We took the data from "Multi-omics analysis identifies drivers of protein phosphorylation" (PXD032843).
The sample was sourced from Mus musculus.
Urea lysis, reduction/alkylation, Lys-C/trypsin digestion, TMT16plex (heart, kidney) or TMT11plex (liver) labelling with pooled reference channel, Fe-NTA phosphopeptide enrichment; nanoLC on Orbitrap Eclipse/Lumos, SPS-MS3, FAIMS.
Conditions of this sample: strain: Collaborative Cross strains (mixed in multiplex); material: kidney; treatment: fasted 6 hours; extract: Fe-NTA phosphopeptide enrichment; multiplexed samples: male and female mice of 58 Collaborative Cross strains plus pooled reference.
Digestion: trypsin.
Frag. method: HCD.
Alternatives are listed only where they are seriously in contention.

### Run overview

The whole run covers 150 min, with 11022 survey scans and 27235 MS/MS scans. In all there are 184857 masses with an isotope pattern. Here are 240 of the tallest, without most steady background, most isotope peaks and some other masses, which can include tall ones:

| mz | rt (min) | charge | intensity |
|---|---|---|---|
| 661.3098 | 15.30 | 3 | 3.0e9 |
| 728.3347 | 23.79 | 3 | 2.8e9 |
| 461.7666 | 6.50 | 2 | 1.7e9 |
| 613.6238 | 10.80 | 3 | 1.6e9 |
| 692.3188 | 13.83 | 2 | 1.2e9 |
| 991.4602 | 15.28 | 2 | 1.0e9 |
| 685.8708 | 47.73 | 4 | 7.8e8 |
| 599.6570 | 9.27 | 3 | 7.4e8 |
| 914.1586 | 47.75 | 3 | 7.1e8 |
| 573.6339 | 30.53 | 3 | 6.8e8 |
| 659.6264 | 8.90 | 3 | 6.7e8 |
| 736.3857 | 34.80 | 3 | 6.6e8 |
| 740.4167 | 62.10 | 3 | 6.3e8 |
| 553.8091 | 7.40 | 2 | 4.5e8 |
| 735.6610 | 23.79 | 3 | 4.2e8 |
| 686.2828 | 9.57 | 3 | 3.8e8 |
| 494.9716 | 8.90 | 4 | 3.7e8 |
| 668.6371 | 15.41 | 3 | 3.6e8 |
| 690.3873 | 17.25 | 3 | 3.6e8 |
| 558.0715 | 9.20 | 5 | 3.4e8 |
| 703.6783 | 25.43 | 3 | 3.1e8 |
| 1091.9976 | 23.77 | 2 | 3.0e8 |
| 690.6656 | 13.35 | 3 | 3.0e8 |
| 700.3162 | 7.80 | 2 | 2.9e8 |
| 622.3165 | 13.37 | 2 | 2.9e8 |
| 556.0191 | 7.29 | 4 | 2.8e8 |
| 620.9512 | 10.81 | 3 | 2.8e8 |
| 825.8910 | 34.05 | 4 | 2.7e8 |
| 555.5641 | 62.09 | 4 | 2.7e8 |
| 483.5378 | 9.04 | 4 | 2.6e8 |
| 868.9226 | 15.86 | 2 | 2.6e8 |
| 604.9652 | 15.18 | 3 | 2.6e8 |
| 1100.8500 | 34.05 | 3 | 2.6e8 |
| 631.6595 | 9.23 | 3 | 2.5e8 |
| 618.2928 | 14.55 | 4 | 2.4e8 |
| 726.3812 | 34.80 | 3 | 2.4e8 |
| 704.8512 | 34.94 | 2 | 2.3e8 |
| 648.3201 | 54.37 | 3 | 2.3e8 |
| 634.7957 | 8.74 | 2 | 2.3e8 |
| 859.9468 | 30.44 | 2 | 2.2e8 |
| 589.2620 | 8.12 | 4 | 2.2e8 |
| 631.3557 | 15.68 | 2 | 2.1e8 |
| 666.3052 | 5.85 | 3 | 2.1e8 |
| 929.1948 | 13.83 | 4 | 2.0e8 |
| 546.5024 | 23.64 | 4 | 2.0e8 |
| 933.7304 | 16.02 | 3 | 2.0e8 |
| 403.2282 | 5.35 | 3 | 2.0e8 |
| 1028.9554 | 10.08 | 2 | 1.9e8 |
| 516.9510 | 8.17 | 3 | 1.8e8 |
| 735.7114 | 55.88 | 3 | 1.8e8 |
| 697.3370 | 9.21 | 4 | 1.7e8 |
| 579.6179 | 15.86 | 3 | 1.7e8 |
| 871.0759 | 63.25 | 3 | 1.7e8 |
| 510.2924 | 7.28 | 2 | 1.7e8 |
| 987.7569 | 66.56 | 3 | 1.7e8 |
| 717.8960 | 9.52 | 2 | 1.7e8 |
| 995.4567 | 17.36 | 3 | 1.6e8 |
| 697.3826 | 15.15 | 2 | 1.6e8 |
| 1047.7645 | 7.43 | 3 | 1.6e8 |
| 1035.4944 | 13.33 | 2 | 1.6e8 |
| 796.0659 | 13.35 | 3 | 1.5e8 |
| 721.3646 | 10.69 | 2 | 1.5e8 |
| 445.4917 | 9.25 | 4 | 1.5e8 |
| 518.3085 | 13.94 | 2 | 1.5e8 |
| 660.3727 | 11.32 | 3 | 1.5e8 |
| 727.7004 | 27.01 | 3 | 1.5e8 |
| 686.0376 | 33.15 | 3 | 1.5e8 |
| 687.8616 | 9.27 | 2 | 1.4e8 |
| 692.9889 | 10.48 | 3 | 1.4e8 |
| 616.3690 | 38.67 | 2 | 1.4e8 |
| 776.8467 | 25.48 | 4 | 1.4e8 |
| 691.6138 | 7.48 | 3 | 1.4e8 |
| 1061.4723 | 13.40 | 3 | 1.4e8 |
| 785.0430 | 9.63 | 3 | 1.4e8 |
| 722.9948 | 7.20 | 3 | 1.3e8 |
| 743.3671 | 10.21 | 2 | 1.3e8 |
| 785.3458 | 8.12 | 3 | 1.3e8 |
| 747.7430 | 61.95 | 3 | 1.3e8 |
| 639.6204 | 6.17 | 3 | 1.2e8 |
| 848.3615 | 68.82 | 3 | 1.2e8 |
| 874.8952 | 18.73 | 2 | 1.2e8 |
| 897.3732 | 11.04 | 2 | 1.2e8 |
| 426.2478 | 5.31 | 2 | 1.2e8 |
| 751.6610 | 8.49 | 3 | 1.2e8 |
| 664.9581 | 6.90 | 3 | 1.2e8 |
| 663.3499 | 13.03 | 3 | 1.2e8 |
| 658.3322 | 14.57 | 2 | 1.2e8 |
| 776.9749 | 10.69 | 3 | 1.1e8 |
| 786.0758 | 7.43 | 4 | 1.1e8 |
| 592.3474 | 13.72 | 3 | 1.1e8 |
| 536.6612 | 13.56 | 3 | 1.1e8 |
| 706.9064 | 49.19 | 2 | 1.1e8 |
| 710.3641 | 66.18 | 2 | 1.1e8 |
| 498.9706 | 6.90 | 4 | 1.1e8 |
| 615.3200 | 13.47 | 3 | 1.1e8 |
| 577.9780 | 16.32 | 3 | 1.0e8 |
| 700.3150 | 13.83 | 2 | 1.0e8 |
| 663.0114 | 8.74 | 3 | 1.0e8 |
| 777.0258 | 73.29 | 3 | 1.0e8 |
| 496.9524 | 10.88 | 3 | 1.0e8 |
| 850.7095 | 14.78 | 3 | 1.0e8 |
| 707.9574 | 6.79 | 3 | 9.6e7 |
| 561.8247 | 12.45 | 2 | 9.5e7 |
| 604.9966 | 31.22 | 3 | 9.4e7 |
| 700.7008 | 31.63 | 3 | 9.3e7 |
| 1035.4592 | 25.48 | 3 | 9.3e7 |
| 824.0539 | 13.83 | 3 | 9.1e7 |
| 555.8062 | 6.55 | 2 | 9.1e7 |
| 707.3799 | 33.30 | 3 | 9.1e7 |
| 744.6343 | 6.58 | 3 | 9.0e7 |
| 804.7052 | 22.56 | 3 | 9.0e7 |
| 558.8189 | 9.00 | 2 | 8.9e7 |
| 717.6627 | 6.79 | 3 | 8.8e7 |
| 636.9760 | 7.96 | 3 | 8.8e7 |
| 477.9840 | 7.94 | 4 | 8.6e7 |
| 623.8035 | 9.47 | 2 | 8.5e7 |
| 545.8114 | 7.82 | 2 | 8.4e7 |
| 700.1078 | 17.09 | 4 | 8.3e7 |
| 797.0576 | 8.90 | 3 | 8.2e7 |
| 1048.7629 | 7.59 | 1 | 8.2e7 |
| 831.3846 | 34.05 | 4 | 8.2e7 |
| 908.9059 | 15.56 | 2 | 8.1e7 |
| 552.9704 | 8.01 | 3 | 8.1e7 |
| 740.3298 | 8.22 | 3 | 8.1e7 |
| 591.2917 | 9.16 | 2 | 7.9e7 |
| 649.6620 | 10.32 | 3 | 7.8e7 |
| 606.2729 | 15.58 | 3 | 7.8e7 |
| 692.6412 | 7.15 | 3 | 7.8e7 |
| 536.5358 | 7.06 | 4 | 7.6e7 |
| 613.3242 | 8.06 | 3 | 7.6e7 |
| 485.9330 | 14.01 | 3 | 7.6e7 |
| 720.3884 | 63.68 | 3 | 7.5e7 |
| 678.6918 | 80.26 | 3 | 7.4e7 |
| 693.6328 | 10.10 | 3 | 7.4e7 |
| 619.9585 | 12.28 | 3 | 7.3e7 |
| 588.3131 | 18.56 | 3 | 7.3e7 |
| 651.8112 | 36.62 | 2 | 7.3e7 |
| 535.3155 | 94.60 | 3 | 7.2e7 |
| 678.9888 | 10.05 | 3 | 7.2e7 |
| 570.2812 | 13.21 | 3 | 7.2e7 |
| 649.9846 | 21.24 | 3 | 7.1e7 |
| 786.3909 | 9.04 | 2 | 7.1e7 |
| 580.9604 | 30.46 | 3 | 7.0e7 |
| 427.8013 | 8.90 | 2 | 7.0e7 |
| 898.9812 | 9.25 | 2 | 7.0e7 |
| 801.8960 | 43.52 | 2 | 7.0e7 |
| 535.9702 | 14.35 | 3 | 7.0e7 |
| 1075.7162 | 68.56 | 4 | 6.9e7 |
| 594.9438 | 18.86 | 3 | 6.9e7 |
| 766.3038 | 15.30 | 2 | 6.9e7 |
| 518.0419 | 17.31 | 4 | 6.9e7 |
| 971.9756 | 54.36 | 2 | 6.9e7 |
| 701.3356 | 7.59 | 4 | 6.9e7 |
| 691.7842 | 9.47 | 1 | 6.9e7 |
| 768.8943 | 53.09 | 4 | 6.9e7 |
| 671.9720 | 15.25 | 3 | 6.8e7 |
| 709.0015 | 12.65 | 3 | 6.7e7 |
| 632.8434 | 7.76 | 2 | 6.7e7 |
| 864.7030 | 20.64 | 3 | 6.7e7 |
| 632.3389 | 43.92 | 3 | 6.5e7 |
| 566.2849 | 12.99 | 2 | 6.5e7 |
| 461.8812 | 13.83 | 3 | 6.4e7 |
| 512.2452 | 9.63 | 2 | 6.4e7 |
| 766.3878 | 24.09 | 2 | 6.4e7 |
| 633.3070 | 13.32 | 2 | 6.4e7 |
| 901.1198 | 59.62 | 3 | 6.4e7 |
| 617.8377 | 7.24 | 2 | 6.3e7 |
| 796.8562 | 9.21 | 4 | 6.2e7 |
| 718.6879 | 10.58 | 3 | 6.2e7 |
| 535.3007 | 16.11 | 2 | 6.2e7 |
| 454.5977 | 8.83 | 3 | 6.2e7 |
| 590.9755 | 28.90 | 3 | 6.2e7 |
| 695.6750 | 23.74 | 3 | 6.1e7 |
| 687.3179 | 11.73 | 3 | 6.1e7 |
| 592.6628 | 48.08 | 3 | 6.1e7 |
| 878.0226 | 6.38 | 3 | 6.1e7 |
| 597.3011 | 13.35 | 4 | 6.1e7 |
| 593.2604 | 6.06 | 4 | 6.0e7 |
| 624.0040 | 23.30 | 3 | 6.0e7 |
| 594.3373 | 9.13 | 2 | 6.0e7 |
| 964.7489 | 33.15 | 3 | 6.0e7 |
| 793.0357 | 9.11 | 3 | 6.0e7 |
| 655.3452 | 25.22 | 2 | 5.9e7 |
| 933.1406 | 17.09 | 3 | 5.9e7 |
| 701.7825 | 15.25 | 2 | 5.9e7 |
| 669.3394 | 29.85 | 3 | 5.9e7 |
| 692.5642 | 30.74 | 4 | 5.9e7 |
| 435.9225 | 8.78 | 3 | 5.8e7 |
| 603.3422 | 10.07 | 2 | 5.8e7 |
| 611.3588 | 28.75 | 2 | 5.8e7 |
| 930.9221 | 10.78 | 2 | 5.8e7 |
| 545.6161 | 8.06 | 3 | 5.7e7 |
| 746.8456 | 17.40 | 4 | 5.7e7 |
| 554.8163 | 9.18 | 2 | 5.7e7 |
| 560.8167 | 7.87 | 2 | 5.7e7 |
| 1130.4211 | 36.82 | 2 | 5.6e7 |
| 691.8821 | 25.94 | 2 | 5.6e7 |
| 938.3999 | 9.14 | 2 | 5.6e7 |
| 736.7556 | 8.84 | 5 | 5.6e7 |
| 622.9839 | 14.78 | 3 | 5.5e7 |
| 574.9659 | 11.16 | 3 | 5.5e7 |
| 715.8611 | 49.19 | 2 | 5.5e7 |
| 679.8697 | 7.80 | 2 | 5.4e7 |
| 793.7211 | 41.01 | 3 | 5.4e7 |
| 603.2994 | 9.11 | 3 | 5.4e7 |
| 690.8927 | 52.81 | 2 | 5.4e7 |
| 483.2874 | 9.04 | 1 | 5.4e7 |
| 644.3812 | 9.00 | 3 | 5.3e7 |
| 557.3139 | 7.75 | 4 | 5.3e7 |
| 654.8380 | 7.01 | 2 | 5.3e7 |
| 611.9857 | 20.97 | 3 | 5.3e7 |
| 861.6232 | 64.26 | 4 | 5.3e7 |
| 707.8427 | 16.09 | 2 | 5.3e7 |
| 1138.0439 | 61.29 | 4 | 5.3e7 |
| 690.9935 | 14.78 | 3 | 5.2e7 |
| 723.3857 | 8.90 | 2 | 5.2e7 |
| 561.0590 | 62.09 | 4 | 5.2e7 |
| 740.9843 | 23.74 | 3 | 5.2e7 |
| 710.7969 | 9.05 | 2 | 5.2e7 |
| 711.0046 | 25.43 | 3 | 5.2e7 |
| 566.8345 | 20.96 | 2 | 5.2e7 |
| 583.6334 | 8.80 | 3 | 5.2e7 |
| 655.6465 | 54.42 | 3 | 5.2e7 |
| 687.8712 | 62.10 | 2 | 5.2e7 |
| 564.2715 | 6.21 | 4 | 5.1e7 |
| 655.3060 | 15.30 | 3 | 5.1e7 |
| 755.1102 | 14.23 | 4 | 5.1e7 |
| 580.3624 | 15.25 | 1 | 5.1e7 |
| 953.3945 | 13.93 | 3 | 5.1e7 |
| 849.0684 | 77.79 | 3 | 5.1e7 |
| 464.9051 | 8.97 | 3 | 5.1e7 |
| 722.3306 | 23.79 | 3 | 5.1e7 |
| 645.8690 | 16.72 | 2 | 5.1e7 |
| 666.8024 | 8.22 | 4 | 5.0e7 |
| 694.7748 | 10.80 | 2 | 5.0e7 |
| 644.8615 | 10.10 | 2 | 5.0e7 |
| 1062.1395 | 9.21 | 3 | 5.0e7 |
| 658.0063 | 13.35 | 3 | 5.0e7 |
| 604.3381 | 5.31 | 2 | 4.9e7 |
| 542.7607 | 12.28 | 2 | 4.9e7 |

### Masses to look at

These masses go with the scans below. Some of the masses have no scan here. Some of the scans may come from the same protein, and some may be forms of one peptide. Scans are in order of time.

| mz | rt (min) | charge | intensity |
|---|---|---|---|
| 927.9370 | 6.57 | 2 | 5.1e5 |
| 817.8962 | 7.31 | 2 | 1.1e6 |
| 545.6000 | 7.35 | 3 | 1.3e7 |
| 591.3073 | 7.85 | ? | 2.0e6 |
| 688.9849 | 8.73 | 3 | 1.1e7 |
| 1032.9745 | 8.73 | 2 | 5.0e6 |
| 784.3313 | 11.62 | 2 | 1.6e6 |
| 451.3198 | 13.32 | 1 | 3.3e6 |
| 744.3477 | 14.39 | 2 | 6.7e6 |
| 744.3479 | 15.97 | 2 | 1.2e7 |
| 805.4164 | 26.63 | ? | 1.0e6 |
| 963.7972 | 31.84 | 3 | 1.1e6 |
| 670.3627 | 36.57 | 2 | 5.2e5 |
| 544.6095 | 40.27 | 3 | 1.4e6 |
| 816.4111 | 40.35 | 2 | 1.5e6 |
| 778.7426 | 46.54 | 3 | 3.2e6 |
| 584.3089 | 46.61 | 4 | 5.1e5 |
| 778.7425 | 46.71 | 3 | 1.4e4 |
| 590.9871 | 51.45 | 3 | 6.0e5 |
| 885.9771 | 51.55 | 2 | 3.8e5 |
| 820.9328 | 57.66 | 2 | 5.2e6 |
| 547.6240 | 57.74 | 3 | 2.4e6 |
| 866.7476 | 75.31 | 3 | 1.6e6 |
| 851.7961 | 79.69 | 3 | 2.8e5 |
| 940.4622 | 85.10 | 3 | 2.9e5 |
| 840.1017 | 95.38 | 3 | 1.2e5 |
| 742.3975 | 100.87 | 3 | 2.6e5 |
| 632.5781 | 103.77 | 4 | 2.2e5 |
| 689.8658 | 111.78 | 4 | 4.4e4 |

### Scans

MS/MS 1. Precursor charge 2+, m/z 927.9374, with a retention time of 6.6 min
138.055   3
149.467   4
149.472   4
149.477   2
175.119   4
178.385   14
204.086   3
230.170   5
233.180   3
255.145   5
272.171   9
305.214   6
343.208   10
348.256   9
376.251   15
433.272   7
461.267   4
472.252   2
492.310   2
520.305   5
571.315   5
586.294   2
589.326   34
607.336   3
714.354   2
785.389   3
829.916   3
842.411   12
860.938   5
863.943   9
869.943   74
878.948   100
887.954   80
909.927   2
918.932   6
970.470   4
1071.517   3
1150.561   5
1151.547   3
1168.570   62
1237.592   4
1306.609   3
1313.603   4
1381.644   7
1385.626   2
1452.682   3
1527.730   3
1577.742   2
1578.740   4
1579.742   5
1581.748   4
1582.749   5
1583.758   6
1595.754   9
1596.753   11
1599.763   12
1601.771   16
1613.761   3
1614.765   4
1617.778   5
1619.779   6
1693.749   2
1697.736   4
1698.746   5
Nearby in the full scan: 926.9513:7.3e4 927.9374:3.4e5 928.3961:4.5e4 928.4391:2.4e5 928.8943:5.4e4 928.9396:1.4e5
Best match: (tmtpro)-AGSS(ph)PTQGAQNEAPR
Posterior probability: 99%
Not ruled out: -
Interpreted peaks: 175.119: y(1), 272.171: y(2), 343.208: y(3), 472.252: y(4), 586.294: y(5), 714.354: y(6), 785.389: y(7), 842.411: y(8), 970.470: y(9), 1071.517: y(10), 1168.570: y(11), 376.251: b(1), 433.272: b(2), 520.305: b(3), 255.145: y(2)-NH3, 1150.561: y(11)-H2O, 1151.547: y(11)-NH3, 1237.592: y(12)-H3PO4, 1381.644: y(14)-H3PO4, 589.326: b(4)-H3PO4, 348.256: a(1), 492.310: a(3), 878.948: precursor-H3PO4++, 918.932: precursor-H2O++, 305.214: whole tag

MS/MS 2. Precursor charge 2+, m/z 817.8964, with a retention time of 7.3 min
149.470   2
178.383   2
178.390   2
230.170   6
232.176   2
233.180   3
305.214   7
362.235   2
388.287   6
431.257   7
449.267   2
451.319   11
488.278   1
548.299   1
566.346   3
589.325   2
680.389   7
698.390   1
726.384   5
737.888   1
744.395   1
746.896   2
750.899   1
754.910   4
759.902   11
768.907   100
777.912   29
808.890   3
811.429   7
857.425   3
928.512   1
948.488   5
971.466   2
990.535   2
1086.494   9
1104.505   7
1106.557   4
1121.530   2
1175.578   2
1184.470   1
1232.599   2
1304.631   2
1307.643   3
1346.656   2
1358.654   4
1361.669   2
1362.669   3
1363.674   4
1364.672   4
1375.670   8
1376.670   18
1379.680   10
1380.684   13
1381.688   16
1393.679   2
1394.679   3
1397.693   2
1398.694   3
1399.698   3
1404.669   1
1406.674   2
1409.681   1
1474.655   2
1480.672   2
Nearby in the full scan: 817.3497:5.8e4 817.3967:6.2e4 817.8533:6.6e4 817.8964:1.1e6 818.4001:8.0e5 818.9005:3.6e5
Best match: (tmtpro)-GS(ph)GTHMNDK(tmtpro)
Posterior probability: 90%
Not ruled out: (tmtpro)-GSGT(ph)HMNDK(tmtpro) (confidence 5%)
Interpreted peaks (first sequence): 451.319: y(1), 566.346: y(2), 680.389: y(3), 811.429: y(4), 948.488: y(5), 1106.557: y(7), 362.235: b(1), 1184.470: b(8), 1175.578: y(8)-H3PO4, 431.257: b(2)-H3PO4, 488.278: b(3)-H3PO4, 589.325: b(4)-H3PO4, 726.384: b(5)-H3PO4, 857.425: b(6)-H3PO4, 971.466: b(7)-H3PO4, 1086.494: b(8)-H3PO4, 768.907: precursor-H3PO4++, 808.890: precursor-H2O++, 305.214: whole tag

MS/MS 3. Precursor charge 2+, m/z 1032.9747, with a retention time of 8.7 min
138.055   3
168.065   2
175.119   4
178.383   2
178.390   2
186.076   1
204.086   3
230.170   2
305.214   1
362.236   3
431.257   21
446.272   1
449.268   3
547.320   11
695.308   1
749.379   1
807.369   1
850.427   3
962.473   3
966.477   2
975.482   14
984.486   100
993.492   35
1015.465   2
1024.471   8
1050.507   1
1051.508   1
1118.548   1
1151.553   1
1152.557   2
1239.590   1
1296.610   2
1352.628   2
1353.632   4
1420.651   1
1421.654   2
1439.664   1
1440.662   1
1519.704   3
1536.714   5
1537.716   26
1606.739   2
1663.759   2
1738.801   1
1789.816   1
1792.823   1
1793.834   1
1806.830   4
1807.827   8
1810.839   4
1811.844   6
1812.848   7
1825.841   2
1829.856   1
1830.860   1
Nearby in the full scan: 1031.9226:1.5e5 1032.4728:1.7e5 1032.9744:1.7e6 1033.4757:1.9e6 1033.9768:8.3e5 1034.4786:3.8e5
Best match: (tmtpro)-GS(ph)PSGGSTAETSDTASIR
Posterior probability: 99%
Not ruled out: -
Interpreted peaks: 175.119: y(1), 446.272: y(4), 547.320: y(5), 749.379: y(7), 850.427: y(8), 1050.507: y(10), 1151.553: y(11), 1352.628: y(14), 1439.664: y(15), 1536.714: y(16), 362.236: b(1), 1421.654: y(15)-H2O, 431.257: b(2)-H3PO4, 695.308: b(4)-H2O, 1420.651: b(13)-H3PO4, 305.214: whole tag, 1051.508: y(10) M+1, 1440.662: y(15) M+1

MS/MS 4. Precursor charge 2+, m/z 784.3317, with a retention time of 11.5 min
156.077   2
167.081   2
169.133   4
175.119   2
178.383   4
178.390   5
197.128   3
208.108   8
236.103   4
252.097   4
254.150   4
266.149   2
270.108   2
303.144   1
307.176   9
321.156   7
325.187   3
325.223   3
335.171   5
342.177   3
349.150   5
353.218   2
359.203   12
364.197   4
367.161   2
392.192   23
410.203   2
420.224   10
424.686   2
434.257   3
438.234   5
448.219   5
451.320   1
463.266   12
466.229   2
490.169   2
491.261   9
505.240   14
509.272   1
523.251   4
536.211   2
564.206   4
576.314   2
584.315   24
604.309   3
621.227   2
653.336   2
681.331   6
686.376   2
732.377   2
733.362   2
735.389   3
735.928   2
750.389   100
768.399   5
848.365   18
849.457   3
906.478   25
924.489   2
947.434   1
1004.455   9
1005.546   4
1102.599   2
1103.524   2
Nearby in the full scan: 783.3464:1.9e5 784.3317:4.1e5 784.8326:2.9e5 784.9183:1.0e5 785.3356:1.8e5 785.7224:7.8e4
Best match: (ac)-ASS(ph)PVGVPS(ph)PQPSR
Posterior probability: 75%
Not ruled out: (ac)-AS(ph)SPVGVPS(ph)PQPSR (confidence 25%)
Interpreted peaks (first sequence): 175.119: y(1), 359.203: y(3), 584.315: y(5), 848.365: y(7), 424.686: y(7)++, 947.434: y(8), 1004.455: y(9), 1103.524: y(10), 564.206: b(5), 621.227: b(6), 342.177: y(3)-NH3, 653.336: y(6)-H3PO4, 750.389: y(7)-H3PO4, 849.457: y(8)-H3PO4, 906.478: y(9)-H3PO4, 1005.546: y(10)-H3PO4, 1102.599: y(11)-H3PO4, 270.108: b(3)-H3PO4, 367.161: b(4)-H3PO4, 466.229: b(5)-H3PO4, 523.251: b(6)-H3PO4, 536.211: a(5), 169.133: internal PV-CO, 197.128: internal PV, 254.150: internal PVG, 353.218: internal PVGV, 410.203: internal PQPS, 490.169: internal PS(ph)PQ

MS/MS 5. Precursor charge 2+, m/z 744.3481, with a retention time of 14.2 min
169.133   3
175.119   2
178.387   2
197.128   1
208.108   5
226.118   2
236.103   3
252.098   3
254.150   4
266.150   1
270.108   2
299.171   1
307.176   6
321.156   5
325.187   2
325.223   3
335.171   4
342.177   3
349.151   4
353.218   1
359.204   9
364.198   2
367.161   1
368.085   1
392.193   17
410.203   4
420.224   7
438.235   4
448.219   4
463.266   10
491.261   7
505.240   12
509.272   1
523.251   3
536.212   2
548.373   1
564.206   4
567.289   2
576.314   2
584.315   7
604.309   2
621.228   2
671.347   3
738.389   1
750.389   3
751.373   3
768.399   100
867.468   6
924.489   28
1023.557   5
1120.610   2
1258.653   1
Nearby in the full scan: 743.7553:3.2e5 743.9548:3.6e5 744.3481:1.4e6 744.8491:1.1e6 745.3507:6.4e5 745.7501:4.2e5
Best match: (ac)-ASS(ph)PVGVPSPQPSR
Posterior probability: 70%
Not ruled out: (ac)-AS(ph)SPVGVPSPQPSR (confidence 30%)
Interpreted peaks (first sequence): 175.119: y(1), 359.204: y(3), 584.315: y(5), 671.347: y(6), 768.399: y(7), 867.468: y(8), 924.489: y(9), 1023.557: y(10), 1120.610: y(11), 368.085: b(3), 564.206: b(5), 621.228: b(6), 342.177: y(3)-NH3, 567.289: y(5)-NH3, 750.389: y(7)-H2O, 751.373: y(7)-NH3, 270.108: b(3)-H3PO4, 367.161: b(4)-H3PO4, 523.251: b(6)-H3PO4, 536.212: a(5), 169.133: internal PV-CO, 197.128: internal PV, 226.118: internal PQ, 254.150: internal PVG, 353.218: internal PVGV, 410.203: internal PSPQ

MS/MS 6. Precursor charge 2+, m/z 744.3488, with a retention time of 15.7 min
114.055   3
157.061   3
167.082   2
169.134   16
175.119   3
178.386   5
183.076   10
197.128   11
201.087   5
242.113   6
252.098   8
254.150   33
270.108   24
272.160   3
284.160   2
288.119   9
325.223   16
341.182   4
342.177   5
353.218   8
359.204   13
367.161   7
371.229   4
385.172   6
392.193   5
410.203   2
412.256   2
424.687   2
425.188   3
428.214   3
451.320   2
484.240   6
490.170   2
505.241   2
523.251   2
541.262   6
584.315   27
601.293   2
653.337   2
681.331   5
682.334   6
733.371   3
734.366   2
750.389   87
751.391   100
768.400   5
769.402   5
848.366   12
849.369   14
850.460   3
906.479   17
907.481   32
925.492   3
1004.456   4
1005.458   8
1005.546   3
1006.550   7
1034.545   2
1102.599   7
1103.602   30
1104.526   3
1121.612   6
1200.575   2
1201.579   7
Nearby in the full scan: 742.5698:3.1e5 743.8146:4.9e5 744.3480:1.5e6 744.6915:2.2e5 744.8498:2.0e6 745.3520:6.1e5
Best match: (ac)-ASSPVGVPS(ph)PQPSR
Posterior probability: 99%
Not ruled out: -
Interpreted peaks: 175.119: y(1), 359.204: y(3), 584.315: y(5), 848.366: y(7), 424.687: y(7)++, 1004.456: y(9), 1200.575: y(11), 114.055: b(1), 201.087: b(2), 288.119: b(3), 385.172: b(4), 484.240: b(5), 541.262: b(6), 342.177: y(3)-NH3, 653.337: y(6)-H3PO4, 750.389: y(7)-H3PO4, 906.479: y(9)-H3PO4, 1005.546: y(10)-H3PO4, 1102.599: y(11)-H3PO4, 183.076: b(2)-H2O, 270.108: b(3)-H2O, 367.161: b(4)-H2O, 523.251: b(6)-H2O, 169.134: internal PV-CO, 197.128: internal PV, 254.150: internal PVG, 284.160: internal SPV, 341.182: internal SPVG, 353.218: internal PVGV, 410.203: internal PQPS, 490.170: internal PS(ph)PQ

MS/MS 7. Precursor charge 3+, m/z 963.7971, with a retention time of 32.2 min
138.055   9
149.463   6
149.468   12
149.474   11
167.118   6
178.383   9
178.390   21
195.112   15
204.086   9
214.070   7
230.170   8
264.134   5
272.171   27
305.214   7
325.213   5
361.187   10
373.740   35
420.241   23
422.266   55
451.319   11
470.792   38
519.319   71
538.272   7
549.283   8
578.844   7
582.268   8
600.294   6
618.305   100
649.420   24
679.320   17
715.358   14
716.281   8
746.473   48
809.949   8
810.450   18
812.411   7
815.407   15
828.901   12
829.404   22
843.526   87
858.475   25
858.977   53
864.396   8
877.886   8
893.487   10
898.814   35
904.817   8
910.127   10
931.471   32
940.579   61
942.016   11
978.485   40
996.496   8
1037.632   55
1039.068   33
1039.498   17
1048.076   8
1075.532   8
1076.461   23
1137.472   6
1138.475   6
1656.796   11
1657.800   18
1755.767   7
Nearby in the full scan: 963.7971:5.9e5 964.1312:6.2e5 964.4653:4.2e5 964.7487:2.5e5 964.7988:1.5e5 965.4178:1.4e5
Best match: (tmtpro)-DES(ph)PPPS(ph)PPPSYHPPPPPTK(tmtpro)
Posterior probability: 98%
Not ruled out: -
Interpreted peaks: 451.319: y(1), 649.420: y(3), 325.213: y(3)++, 746.473: y(4), 373.740: y(4)++, 843.526: y(5), 422.266: y(5)++, 940.579: y(6), 470.792: y(6)++, 1037.632: y(7), 519.319: y(7)++, 809.949: y(12)++, 858.475: y(13)++, 420.241: b(1), 549.283: b(2), 716.281: b(3), 578.844: y(8)-H2O++, 618.305: b(3)-H3PO4, 715.358: b(4)-H3PO4, 812.411: b(5)-H3PO4, 1076.461: b(7)-H3PO4, 877.886: b(13)-H3PO4++, 167.118: internal PP-CO, 195.112: internal PP, 582.268: internal PPSYH, 679.320: internal PPPSYH, 305.214: whole tag

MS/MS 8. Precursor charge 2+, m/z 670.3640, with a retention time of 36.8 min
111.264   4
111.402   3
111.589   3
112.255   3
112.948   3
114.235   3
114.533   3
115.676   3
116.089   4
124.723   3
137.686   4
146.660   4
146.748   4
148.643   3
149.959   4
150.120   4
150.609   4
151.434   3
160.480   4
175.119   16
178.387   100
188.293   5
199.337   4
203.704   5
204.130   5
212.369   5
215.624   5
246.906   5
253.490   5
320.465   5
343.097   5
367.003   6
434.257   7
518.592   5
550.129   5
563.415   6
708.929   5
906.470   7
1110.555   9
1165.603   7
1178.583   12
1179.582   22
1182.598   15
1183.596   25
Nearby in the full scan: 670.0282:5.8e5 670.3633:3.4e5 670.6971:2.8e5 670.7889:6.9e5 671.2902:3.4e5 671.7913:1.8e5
Best match: no reliable match

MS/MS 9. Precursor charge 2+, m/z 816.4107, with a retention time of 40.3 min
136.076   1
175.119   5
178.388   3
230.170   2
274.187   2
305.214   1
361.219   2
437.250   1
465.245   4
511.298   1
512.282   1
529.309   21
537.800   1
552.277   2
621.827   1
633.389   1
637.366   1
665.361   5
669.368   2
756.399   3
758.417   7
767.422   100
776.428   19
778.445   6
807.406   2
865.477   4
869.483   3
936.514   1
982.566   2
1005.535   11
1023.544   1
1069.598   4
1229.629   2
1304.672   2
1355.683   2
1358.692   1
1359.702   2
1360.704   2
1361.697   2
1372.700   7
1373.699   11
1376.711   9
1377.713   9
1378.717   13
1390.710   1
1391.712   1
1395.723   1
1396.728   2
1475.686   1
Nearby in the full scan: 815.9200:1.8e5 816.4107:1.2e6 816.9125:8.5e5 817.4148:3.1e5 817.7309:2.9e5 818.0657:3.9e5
Best match: (tmtpro)-C(cam)SLLSAS(ph)PASVR
Posterior probability: 99%
Not ruled out: -
Interpreted peaks: 175.119: y(1), 274.187: y(2), 361.219: y(3), 529.309: y(5), 465.245: b(1), 552.277: b(2), 665.361: b(3), 778.445: b(4), 865.477: b(5), 936.514: b(6), 511.298: y(5)-H2O, 512.282: y(5)-NH3, 669.368: y(7)-H3PO4, 756.399: y(8)-H3PO4, 869.483: y(9)-H3PO4, 982.566: y(10)-H3PO4, 1069.598: y(11)-H3PO4, 1005.535: b(7)-H3PO4, 437.250: a(1), 637.366: a(3), 767.422: precursor-H3PO4++, 807.406: precursor-H2O++, 305.214: whole tag

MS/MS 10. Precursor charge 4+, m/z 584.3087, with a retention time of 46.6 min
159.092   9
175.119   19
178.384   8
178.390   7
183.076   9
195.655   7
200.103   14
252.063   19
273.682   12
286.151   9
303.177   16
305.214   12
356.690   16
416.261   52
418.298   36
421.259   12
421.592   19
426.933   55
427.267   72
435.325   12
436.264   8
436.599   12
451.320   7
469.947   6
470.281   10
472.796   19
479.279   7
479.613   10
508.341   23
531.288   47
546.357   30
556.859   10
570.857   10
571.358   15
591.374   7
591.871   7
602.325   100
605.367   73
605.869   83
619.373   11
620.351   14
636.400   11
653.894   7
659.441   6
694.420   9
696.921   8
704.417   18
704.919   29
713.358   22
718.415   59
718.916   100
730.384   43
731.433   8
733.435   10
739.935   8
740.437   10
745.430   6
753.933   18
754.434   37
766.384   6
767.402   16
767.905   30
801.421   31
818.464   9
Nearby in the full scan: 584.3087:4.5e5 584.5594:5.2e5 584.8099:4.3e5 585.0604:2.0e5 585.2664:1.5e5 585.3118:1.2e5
Best match: (tmtpro)-LQLERPVS(ph)PEAQADLQR
Posterior probability: 99%
Not ruled out: -
Interpreted peaks: 175.119: y(1), 303.177: y(2), 416.261: y(3), 531.288: y(4), 602.325: y(5), 730.384: y(6), 801.421: y(7), 418.298: b(1), 546.357: b(2), 659.441: b(3), 472.796: b(5)++, 570.857: b(7)++, 767.402: b(10)++, 286.151: y(2)-NH3, 713.358: y(6)-NH3, 356.690: y(6)-H2O++, 605.367: b(8)-H3PO4++, 653.894: b(9)-H3PO4++, 718.415: b(10)-H3PO4++, 753.933: b(11)-H3PO4++, 200.103: internal AQ, 305.214: whole tag, 605.869: b(8)-H3PO4++ M+1, 718.916: b(10)-H3PO4++ M+1

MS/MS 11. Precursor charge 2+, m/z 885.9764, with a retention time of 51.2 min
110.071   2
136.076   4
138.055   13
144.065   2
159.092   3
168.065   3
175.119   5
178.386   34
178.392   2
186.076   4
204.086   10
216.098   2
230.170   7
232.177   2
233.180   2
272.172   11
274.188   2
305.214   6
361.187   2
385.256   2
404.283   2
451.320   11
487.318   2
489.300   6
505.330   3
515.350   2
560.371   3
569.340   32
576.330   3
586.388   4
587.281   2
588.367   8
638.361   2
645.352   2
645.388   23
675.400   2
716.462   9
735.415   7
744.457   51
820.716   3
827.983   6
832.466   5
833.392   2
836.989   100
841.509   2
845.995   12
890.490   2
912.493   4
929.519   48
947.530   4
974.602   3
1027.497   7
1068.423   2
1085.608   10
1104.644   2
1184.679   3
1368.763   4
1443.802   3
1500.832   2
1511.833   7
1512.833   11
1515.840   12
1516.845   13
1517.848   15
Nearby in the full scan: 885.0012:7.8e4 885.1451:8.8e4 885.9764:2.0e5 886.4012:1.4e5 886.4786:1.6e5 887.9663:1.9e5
Best match: (tmtpro)-PSVGVPPPS(ph)PSLPR
Posterior probability: 98%
Not ruled out: -
Interpreted peaks: 175.119: y(1), 272.172: y(2), 385.256: y(3), 569.340: y(5), 833.392: y(7), 1027.497: y(9), 489.300: b(2), 588.367: b(3), 645.388: b(4), 744.457: b(5), 841.509: b(6), 638.361: y(6)-H3PO4, 735.415: y(7)-H3PO4, 832.466: y(8)-H3PO4, 929.519: y(9)-H3PO4, 1085.608: y(11)-H3PO4, 1184.679: y(12)-H3PO4, 1104.644: b(9)-H3PO4, 560.371: a(3), 716.462: a(5), 836.989: precursor-H3PO4++, 305.214: whole tag

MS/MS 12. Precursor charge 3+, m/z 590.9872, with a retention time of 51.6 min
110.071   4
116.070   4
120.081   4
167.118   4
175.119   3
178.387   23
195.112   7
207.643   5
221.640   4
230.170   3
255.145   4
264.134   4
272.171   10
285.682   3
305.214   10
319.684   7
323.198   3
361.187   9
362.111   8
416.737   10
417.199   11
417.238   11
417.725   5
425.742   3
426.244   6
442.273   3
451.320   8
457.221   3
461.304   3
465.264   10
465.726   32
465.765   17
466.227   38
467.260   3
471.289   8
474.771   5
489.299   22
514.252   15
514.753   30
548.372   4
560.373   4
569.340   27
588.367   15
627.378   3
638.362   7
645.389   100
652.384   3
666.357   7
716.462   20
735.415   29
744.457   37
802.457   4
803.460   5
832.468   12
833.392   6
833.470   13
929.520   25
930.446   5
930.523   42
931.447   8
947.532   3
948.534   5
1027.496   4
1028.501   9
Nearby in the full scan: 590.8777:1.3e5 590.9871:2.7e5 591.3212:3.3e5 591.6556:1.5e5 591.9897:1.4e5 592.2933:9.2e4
Same neutral mass as scan 11, in a different charge state and at about the same time. Recurring here: scan 11's b(3), b(4), b(5), y(1), y(2), y(5), y(7) and y(9).
Best match: (tmtpro)-PSVGVPPPS(ph)PSLPR
Posterior probability: 98%
Not ruled out: -
Interpreted peaks: 175.119: y(1), 272.171: y(2), 569.340: y(5), 833.392: y(7), 417.199: y(7)++, 930.446: y(8), 465.726: y(8)++, 1027.496: y(9), 514.252: y(9)++, 489.299: b(2), 588.367: b(3), 645.389: b(4), 744.457: b(5), 255.145: y(2)-NH3, 638.362: y(6)-H3PO4, 319.684: y(6)-H3PO4++, 735.415: y(7)-H3PO4, 832.468: y(8)-H3PO4, 416.737: y(8)-H3PO4++, 929.520: y(9)-H3PO4, 465.264: y(9)-H3PO4++, 471.289: b(2)-H2O, 627.378: b(4)-H2O, 461.304: a(2), 560.373: a(3), 716.462: a(5), 167.118: internal PP-CO, 195.112: internal PP, 362.111: internal PPS(ph), 305.214: whole tag, 466.227: y(8)++ M+1

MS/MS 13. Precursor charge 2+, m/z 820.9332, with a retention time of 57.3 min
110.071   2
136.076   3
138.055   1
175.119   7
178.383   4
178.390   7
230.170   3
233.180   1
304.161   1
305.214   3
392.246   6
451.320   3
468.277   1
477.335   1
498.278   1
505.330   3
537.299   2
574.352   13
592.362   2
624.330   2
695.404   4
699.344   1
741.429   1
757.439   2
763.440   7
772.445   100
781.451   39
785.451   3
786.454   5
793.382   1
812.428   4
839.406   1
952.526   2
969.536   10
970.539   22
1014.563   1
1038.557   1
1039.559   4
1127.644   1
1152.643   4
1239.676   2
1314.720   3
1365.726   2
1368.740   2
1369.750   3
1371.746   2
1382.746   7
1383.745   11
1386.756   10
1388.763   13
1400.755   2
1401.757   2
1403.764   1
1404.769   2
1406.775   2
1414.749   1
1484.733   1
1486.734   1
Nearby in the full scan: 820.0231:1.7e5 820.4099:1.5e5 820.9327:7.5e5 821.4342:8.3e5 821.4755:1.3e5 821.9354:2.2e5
Best match: (tmtpro)-SIS(ph)PSPSAILER
Posterior probability: 95%
Not ruled out: -
Interpreted peaks: 175.119: y(1), 304.161: y(2), 785.451: y(7), 969.536: y(9), 392.246: b(1), 505.330: b(2), 1038.557: y(10)-H3PO4, 574.352: b(3)-H3PO4, 477.335: a(2), 305.214: whole tag

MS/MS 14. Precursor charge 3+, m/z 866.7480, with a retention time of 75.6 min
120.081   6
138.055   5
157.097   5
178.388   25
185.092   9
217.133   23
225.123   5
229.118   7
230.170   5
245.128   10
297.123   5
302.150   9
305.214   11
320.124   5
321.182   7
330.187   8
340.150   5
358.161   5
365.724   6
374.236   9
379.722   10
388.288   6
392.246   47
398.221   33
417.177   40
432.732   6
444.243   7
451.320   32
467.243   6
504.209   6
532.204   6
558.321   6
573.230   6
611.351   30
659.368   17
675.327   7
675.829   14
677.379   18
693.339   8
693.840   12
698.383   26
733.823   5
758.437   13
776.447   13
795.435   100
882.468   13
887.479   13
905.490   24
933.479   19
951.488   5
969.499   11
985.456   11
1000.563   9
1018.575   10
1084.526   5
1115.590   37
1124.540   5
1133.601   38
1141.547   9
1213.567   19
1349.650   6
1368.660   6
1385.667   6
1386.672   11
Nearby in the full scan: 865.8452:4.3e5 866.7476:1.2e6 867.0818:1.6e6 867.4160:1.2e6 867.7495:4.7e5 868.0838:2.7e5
Best match: (tmtpro)-SPS(ph)TVELDPFGDSSPSC(cam)K(tmtpro)
Posterior probability: 80%
Not ruled out: (tmtpro)-S(ph)PSTVELDPFGDSSPSC(cam)K(tmtpro) (confidence 10%); (tmtpro)-SPST(ph)VELDPFGDSSPSC(cam)K(tmtpro) (confidence 5%)
Interpreted peaks (first sequence): 451.320: y(1), 611.351: y(2), 698.383: y(3), 795.435: y(4), 398.221: y(4)++, 882.468: y(5), 969.499: y(6), 1084.526: y(7), 1141.547: y(8), 1385.667: y(10), 693.339: y(10)++, 392.246: b(1), 985.456: b(6), 1213.567: b(8), 432.732: y(5)-H2O++, 951.488: y(6)-H2O, 558.321: b(3)-H3PO4, 659.368: b(4)-H3PO4, 758.437: b(5)-H3PO4, 887.479: b(6)-H3PO4, 1000.563: b(7)-H3PO4, 1115.590: b(8)-H3PO4, 157.097: internal SP-CO, 185.092: internal SP, 217.133: internal PF-CO, 229.118: internal VE, 245.128: internal PF, 302.150: internal PFG, 320.124: internal FGD, 340.150: internal ELD-H2O, 358.161: internal ELD, 417.177: internal DPFG, 504.209: internal PFGDS, 120.081: imm F, 305.214: whole tag, 693.840: y(10)++ M+1

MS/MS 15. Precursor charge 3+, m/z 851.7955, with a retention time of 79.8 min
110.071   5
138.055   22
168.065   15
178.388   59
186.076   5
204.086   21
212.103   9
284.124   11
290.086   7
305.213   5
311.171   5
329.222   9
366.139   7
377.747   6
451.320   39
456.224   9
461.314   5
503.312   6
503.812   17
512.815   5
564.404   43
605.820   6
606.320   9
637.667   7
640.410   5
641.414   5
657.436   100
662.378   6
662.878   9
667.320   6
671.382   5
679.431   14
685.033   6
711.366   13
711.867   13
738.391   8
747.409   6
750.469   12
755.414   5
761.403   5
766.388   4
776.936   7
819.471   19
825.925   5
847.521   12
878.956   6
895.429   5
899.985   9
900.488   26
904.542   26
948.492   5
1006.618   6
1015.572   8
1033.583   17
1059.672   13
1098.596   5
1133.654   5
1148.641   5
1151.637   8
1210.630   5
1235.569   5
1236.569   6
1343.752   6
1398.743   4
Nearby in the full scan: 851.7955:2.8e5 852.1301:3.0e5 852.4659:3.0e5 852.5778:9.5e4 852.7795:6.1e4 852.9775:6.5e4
Best match: (tmtpro)-RLT(ph)PPFNPNVEGPADLK(tmtpro)
Posterior probability: 99%
Not ruled out: -
Interpreted peaks: 451.320: y(1), 564.404: y(2), 679.431: y(3), 750.469: y(4), 847.521: y(5), 904.542: y(6), 1033.583: y(7), 1343.752: y(10), 899.985: y(14)++, 461.314: b(1), 755.414: b(3), 1210.630: b(7), 605.820: b(7)++, 711.366: b(9)++, 1015.572: y(7)-H2O, 657.436: b(3)-H3PO4, 738.391: b(3)-NH3, 329.222: b(3)-H3PO4++, 377.747: b(4)-H3PO4++, 662.378: b(9)-H3PO4++, 212.103: internal NP, 284.124: internal EGP, 311.171: internal PNV, 456.224: internal PPFN, 667.320: internal PPFNPN, 305.213: whole tag, 606.320: b(7)++ M+1, 662.878: b(9)-H3PO4++ M+1, 711.867: b(9)++ M+1

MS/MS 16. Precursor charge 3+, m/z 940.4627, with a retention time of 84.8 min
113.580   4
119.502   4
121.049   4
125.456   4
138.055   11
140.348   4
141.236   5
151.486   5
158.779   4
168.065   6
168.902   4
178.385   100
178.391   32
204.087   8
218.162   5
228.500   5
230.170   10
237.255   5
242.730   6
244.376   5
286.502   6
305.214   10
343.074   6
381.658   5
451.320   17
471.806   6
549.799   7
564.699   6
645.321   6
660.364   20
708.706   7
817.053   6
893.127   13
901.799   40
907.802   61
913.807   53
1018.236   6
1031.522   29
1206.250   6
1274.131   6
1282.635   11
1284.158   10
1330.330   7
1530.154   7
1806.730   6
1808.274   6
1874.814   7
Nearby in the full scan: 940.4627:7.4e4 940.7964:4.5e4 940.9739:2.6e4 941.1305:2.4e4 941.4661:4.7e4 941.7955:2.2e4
Best match: no confident match

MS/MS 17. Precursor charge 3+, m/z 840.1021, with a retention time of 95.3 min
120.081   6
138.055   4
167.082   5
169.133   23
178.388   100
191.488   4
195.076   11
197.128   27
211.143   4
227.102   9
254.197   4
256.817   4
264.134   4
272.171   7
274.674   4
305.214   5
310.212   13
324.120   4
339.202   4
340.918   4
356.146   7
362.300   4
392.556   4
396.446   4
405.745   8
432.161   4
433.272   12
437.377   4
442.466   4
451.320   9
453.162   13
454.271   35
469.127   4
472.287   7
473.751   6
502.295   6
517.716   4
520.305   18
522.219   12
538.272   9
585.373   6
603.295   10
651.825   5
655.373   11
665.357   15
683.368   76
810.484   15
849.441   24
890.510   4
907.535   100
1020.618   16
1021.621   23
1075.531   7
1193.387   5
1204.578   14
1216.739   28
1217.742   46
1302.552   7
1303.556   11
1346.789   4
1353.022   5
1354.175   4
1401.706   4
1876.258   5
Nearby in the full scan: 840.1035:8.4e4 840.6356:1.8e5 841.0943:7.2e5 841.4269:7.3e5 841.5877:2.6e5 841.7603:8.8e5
Best match: (tmtpro)-QSYPS(ph)PEEPVLPPQLSLPR
Posterior probability: 99%
Not ruled out: -
Interpreted peaks: 272.171: y(2), 472.287: y(4), 585.373: y(5), 810.484: y(7), 405.745: y(7)++, 907.535: y(8), 454.271: y(8)++, 1020.618: y(9), 1216.739: y(11), 433.272: b(1), 520.305: b(2), 683.368: b(3), 1302.552: b(8), 890.510: y(8)-NH3, 502.295: b(2)-H2O, 665.357: b(3)-H2O, 849.441: b(5)-H3PO4, 1075.531: b(7)-H3PO4, 1204.578: b(8)-H3PO4, 655.373: a(3), 169.133: internal PV-CO, 197.128: internal PV, 211.143: internal LP, 227.102: internal PE, 310.212: internal PVL, 339.202: internal PQL, 356.146: internal PEE, 305.214: whole tag, 1303.556: b(8) M+1

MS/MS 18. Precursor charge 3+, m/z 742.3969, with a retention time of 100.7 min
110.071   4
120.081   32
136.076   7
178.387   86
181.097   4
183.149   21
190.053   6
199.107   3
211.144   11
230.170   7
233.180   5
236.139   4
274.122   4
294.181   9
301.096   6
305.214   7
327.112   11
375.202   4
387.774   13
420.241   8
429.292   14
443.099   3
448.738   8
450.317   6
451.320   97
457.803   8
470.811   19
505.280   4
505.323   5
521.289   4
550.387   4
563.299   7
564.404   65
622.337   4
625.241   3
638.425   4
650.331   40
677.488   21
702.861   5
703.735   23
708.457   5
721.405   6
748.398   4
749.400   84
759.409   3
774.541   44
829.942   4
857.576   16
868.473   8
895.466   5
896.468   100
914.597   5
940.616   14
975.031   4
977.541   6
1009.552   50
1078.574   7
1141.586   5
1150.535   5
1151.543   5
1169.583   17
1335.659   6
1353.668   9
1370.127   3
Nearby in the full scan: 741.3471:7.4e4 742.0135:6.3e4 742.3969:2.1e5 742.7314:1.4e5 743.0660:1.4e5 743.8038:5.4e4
Best match: (tmtpro)-DTEVFIC(cam)TT(ph)PLLK(tmtpro)
Posterior probability: 98%
Not ruled out: -
Interpreted peaks: 451.320: y(1), 564.404: y(2), 677.488: y(3), 774.541: y(4), 387.774: y(4)++, 420.241: b(1), 521.289: b(2), 650.331: b(3), 749.400: b(4), 896.468: b(5), 1009.552: b(6), 1169.583: b(7), 857.576: y(5)-H3PO4, 429.292: y(5)-H3PO4++, 1353.668: b(9)-H3PO4, 622.337: a(3), 721.405: a(4), 868.473: a(5), 1141.586: a(7), 183.149: internal PL-CO, 211.144: internal PL, 274.122: internal IC(cam), 443.099: internal C(cam)TT(ph), 120.081: imm F, 305.214: whole tag

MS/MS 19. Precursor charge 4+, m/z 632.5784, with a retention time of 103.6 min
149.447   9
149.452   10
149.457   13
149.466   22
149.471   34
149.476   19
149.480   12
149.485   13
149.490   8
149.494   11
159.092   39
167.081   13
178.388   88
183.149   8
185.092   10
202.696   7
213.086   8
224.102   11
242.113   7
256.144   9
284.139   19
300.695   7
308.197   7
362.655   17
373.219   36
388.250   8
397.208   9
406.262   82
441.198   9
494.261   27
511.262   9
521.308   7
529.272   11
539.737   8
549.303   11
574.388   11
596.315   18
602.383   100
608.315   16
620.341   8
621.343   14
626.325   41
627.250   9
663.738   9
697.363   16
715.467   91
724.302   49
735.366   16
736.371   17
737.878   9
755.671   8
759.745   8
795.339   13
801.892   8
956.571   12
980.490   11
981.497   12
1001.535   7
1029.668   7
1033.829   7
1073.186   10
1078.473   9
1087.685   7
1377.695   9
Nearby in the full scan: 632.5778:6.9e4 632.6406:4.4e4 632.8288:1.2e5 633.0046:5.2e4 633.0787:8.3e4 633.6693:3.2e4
Best match: (tmtpro)-TPVLPSGPPIADPWAPSS(ph)PTR
Posterior probability: 75%
Not ruled out: (tmtpro)-TPVLPSGPPIADPWAPS(ph)SPTR (confidence 15%)
Interpreted peaks (first sequence): 373.219: y(3), 627.250: y(5), 724.302: y(6), 362.655: y(6)++, 795.339: y(7), 1078.473: y(9), 539.737: y(9)++, 406.262: b(1), 602.383: b(3), 715.467: b(4), 956.571: b(7), 529.272: y(5)-H3PO4, 626.325: y(6)-H3PO4, 697.363: y(7)-H3PO4, 980.490: y(9)-H3PO4, 574.388: a(3), 167.081: internal PS-H2O, 185.092: internal PS, 213.086: internal DP, 224.102: internal PSG-H2O, 242.113: internal PSG, 256.144: internal PW-CO, 284.139: internal PW, 308.197: internal PPI, 397.208: internal PIAD, 494.261: internal PPIAD, 549.303: internal PSGPPI, 159.092: imm W, 981.497: y(9)-H3PO4 M+1

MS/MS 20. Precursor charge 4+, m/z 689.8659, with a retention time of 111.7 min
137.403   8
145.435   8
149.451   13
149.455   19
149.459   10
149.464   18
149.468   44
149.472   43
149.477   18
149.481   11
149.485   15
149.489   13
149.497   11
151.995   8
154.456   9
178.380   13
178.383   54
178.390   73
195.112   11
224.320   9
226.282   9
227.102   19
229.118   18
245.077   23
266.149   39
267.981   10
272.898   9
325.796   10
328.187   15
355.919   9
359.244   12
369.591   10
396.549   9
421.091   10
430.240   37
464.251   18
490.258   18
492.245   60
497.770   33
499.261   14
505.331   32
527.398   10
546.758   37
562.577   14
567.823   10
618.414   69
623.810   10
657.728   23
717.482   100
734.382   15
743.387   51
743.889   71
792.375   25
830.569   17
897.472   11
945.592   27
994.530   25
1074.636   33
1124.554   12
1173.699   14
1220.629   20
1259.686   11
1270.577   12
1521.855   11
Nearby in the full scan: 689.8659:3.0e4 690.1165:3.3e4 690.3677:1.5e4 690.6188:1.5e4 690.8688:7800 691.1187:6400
Best match: (tmtpro)-SLLVLDEVPPAPEPPTSIS(ph)PASR
Posterior probability: 95%
Not ruled out: -
Interpreted peaks: 430.240: y(4), 546.758: y(10)++, 792.375: y(15)++, 505.331: b(2), 618.414: b(3), 717.482: b(4), 830.569: b(5), 945.592: b(6), 1074.636: b(7), 1173.699: b(8), 499.261: y(5)-H3PO4, 897.472: y(9)-H3PO4, 994.530: y(10)-H3PO4, 497.770: y(10)-H3PO4++, 1220.629: y(12)-H3PO4, 743.387: y(15)-H3PO4++, 266.149: internal PPA, 328.187: internal VLD, 492.245: internal PPAPE, 743.889: y(15)-H3PO4++ M+1

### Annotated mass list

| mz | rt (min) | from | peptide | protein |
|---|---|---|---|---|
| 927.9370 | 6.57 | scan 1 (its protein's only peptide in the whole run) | (tmtpro)-AGSS(ph)PTQGAQNEAPR | Tcf20 (rests on one peptide) |
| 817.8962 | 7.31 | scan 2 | (tmtpro)-GS(ph)GTHMNDK(tmtpro) (site uncertain) | Bsg |
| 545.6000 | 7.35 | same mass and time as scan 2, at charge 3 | (tmtpro)-GS(ph)GTHMNDK(tmtpro) (site uncertain) | Bsg |
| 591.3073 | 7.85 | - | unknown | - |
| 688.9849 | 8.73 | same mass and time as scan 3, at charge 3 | (tmtpro)-GS(ph)PSGGSTAETSDTASIR | Nhsl3 |
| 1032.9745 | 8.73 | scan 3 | (tmtpro)-GS(ph)PSGGSTAETSDTASIR | Nhsl3 |
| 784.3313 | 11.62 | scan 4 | (ac)-ASS(ph)PVGVPS(ph)PQPSR (site uncertain) | Sgk2 |
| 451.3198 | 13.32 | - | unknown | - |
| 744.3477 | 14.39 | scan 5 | (ac)-ASS(ph)PVGVPSPQPSR (site uncertain) | Sgk2 |
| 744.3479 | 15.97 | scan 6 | (ac)-ASSPVGVPS(ph)PQPSR | Sgk2 |
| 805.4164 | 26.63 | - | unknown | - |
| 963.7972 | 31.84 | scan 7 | (tmtpro)-DES(ph)PPPS(ph)PPPSYHPPPPPTK(tmtpro) | Nhsl3 |
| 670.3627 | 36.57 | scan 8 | unknown | - |
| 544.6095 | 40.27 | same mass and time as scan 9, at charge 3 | (tmtpro)-C(cam)SLLSAS(ph)PASVR | Nhsl3 |
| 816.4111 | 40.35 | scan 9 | (tmtpro)-C(cam)SLLSAS(ph)PASVR | Nhsl3 |
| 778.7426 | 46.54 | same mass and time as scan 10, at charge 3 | (tmtpro)-LQLERPVS(ph)PEAQADLQR | Nhsl3 |
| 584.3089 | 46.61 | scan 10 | (tmtpro)-LQLERPVS(ph)PEAQADLQR | Nhsl3 |
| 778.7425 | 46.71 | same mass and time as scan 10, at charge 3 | (tmtpro)-LQLERPVS(ph)PEAQADLQR | Nhsl3 |
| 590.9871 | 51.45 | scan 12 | (tmtpro)-PSVGVPPPS(ph)PSLPR | Nhsl3 |
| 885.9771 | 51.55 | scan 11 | (tmtpro)-PSVGVPPPS(ph)PSLPR | Nhsl3 |
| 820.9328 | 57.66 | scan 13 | (tmtpro)-SIS(ph)PSPSAILER | Skt |
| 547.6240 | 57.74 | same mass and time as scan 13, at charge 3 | (tmtpro)-SIS(ph)PSPSAILER | Skt |
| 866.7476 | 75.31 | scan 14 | (tmtpro)-SPS(ph)TVELDPFGDSSPSC(cam)K(tmtpro) (site uncertain) | Epn3 |
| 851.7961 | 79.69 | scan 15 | (tmtpro)-RLT(ph)PPFNPNVEGPADLK(tmtpro) | Sgk2 |
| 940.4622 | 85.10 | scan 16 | unknown | - |
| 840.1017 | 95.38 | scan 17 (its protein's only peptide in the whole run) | (tmtpro)-QSYPS(ph)PEEPVLPPQLSLPR | Kank4 (rests on one peptide) |
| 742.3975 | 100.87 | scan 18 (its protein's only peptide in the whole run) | (tmtpro)-DTEVFIC(cam)TT(ph)PLLK(tmtpro) | Nt5c (rests on one peptide) |
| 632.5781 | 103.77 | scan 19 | (tmtpro)-TPVLPSGPPIADPWAPSS(ph)PTR (site uncertain) | Epn3 |
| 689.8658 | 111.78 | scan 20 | (tmtpro)-SLLVLDEVPPAPEPPTSIS(ph)PASR | Skt |

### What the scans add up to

- Scans 3, 7, 9, 10, 11 and 12: 5 peptides of NHS-like protein 3 (Nhsl3, A2A7S8). These scans cover residues 319-330, 401-418, 665-684, 902-918 and 951-964 of its 1013 residues.
- Scans 4, 5, 6 and 15: 2 peptides of Serine/threonine-protein kinase Sgk2 (Sgk2, Q9QZS5). These scans cover residues 2-15 and 304-320 of its 367 residues.
- Scans 13 and 20: 2 peptides of Sickle tail protein (Skt, A2AQ25). These scans cover residues 359-370 and 1716-1738 of its 1946 residues.
- Scans 14 and 19: 2 peptides of Epsin-3 (Epn3, Q91W69). These scans cover residues 370-390 and 445-462 of its 636 residues.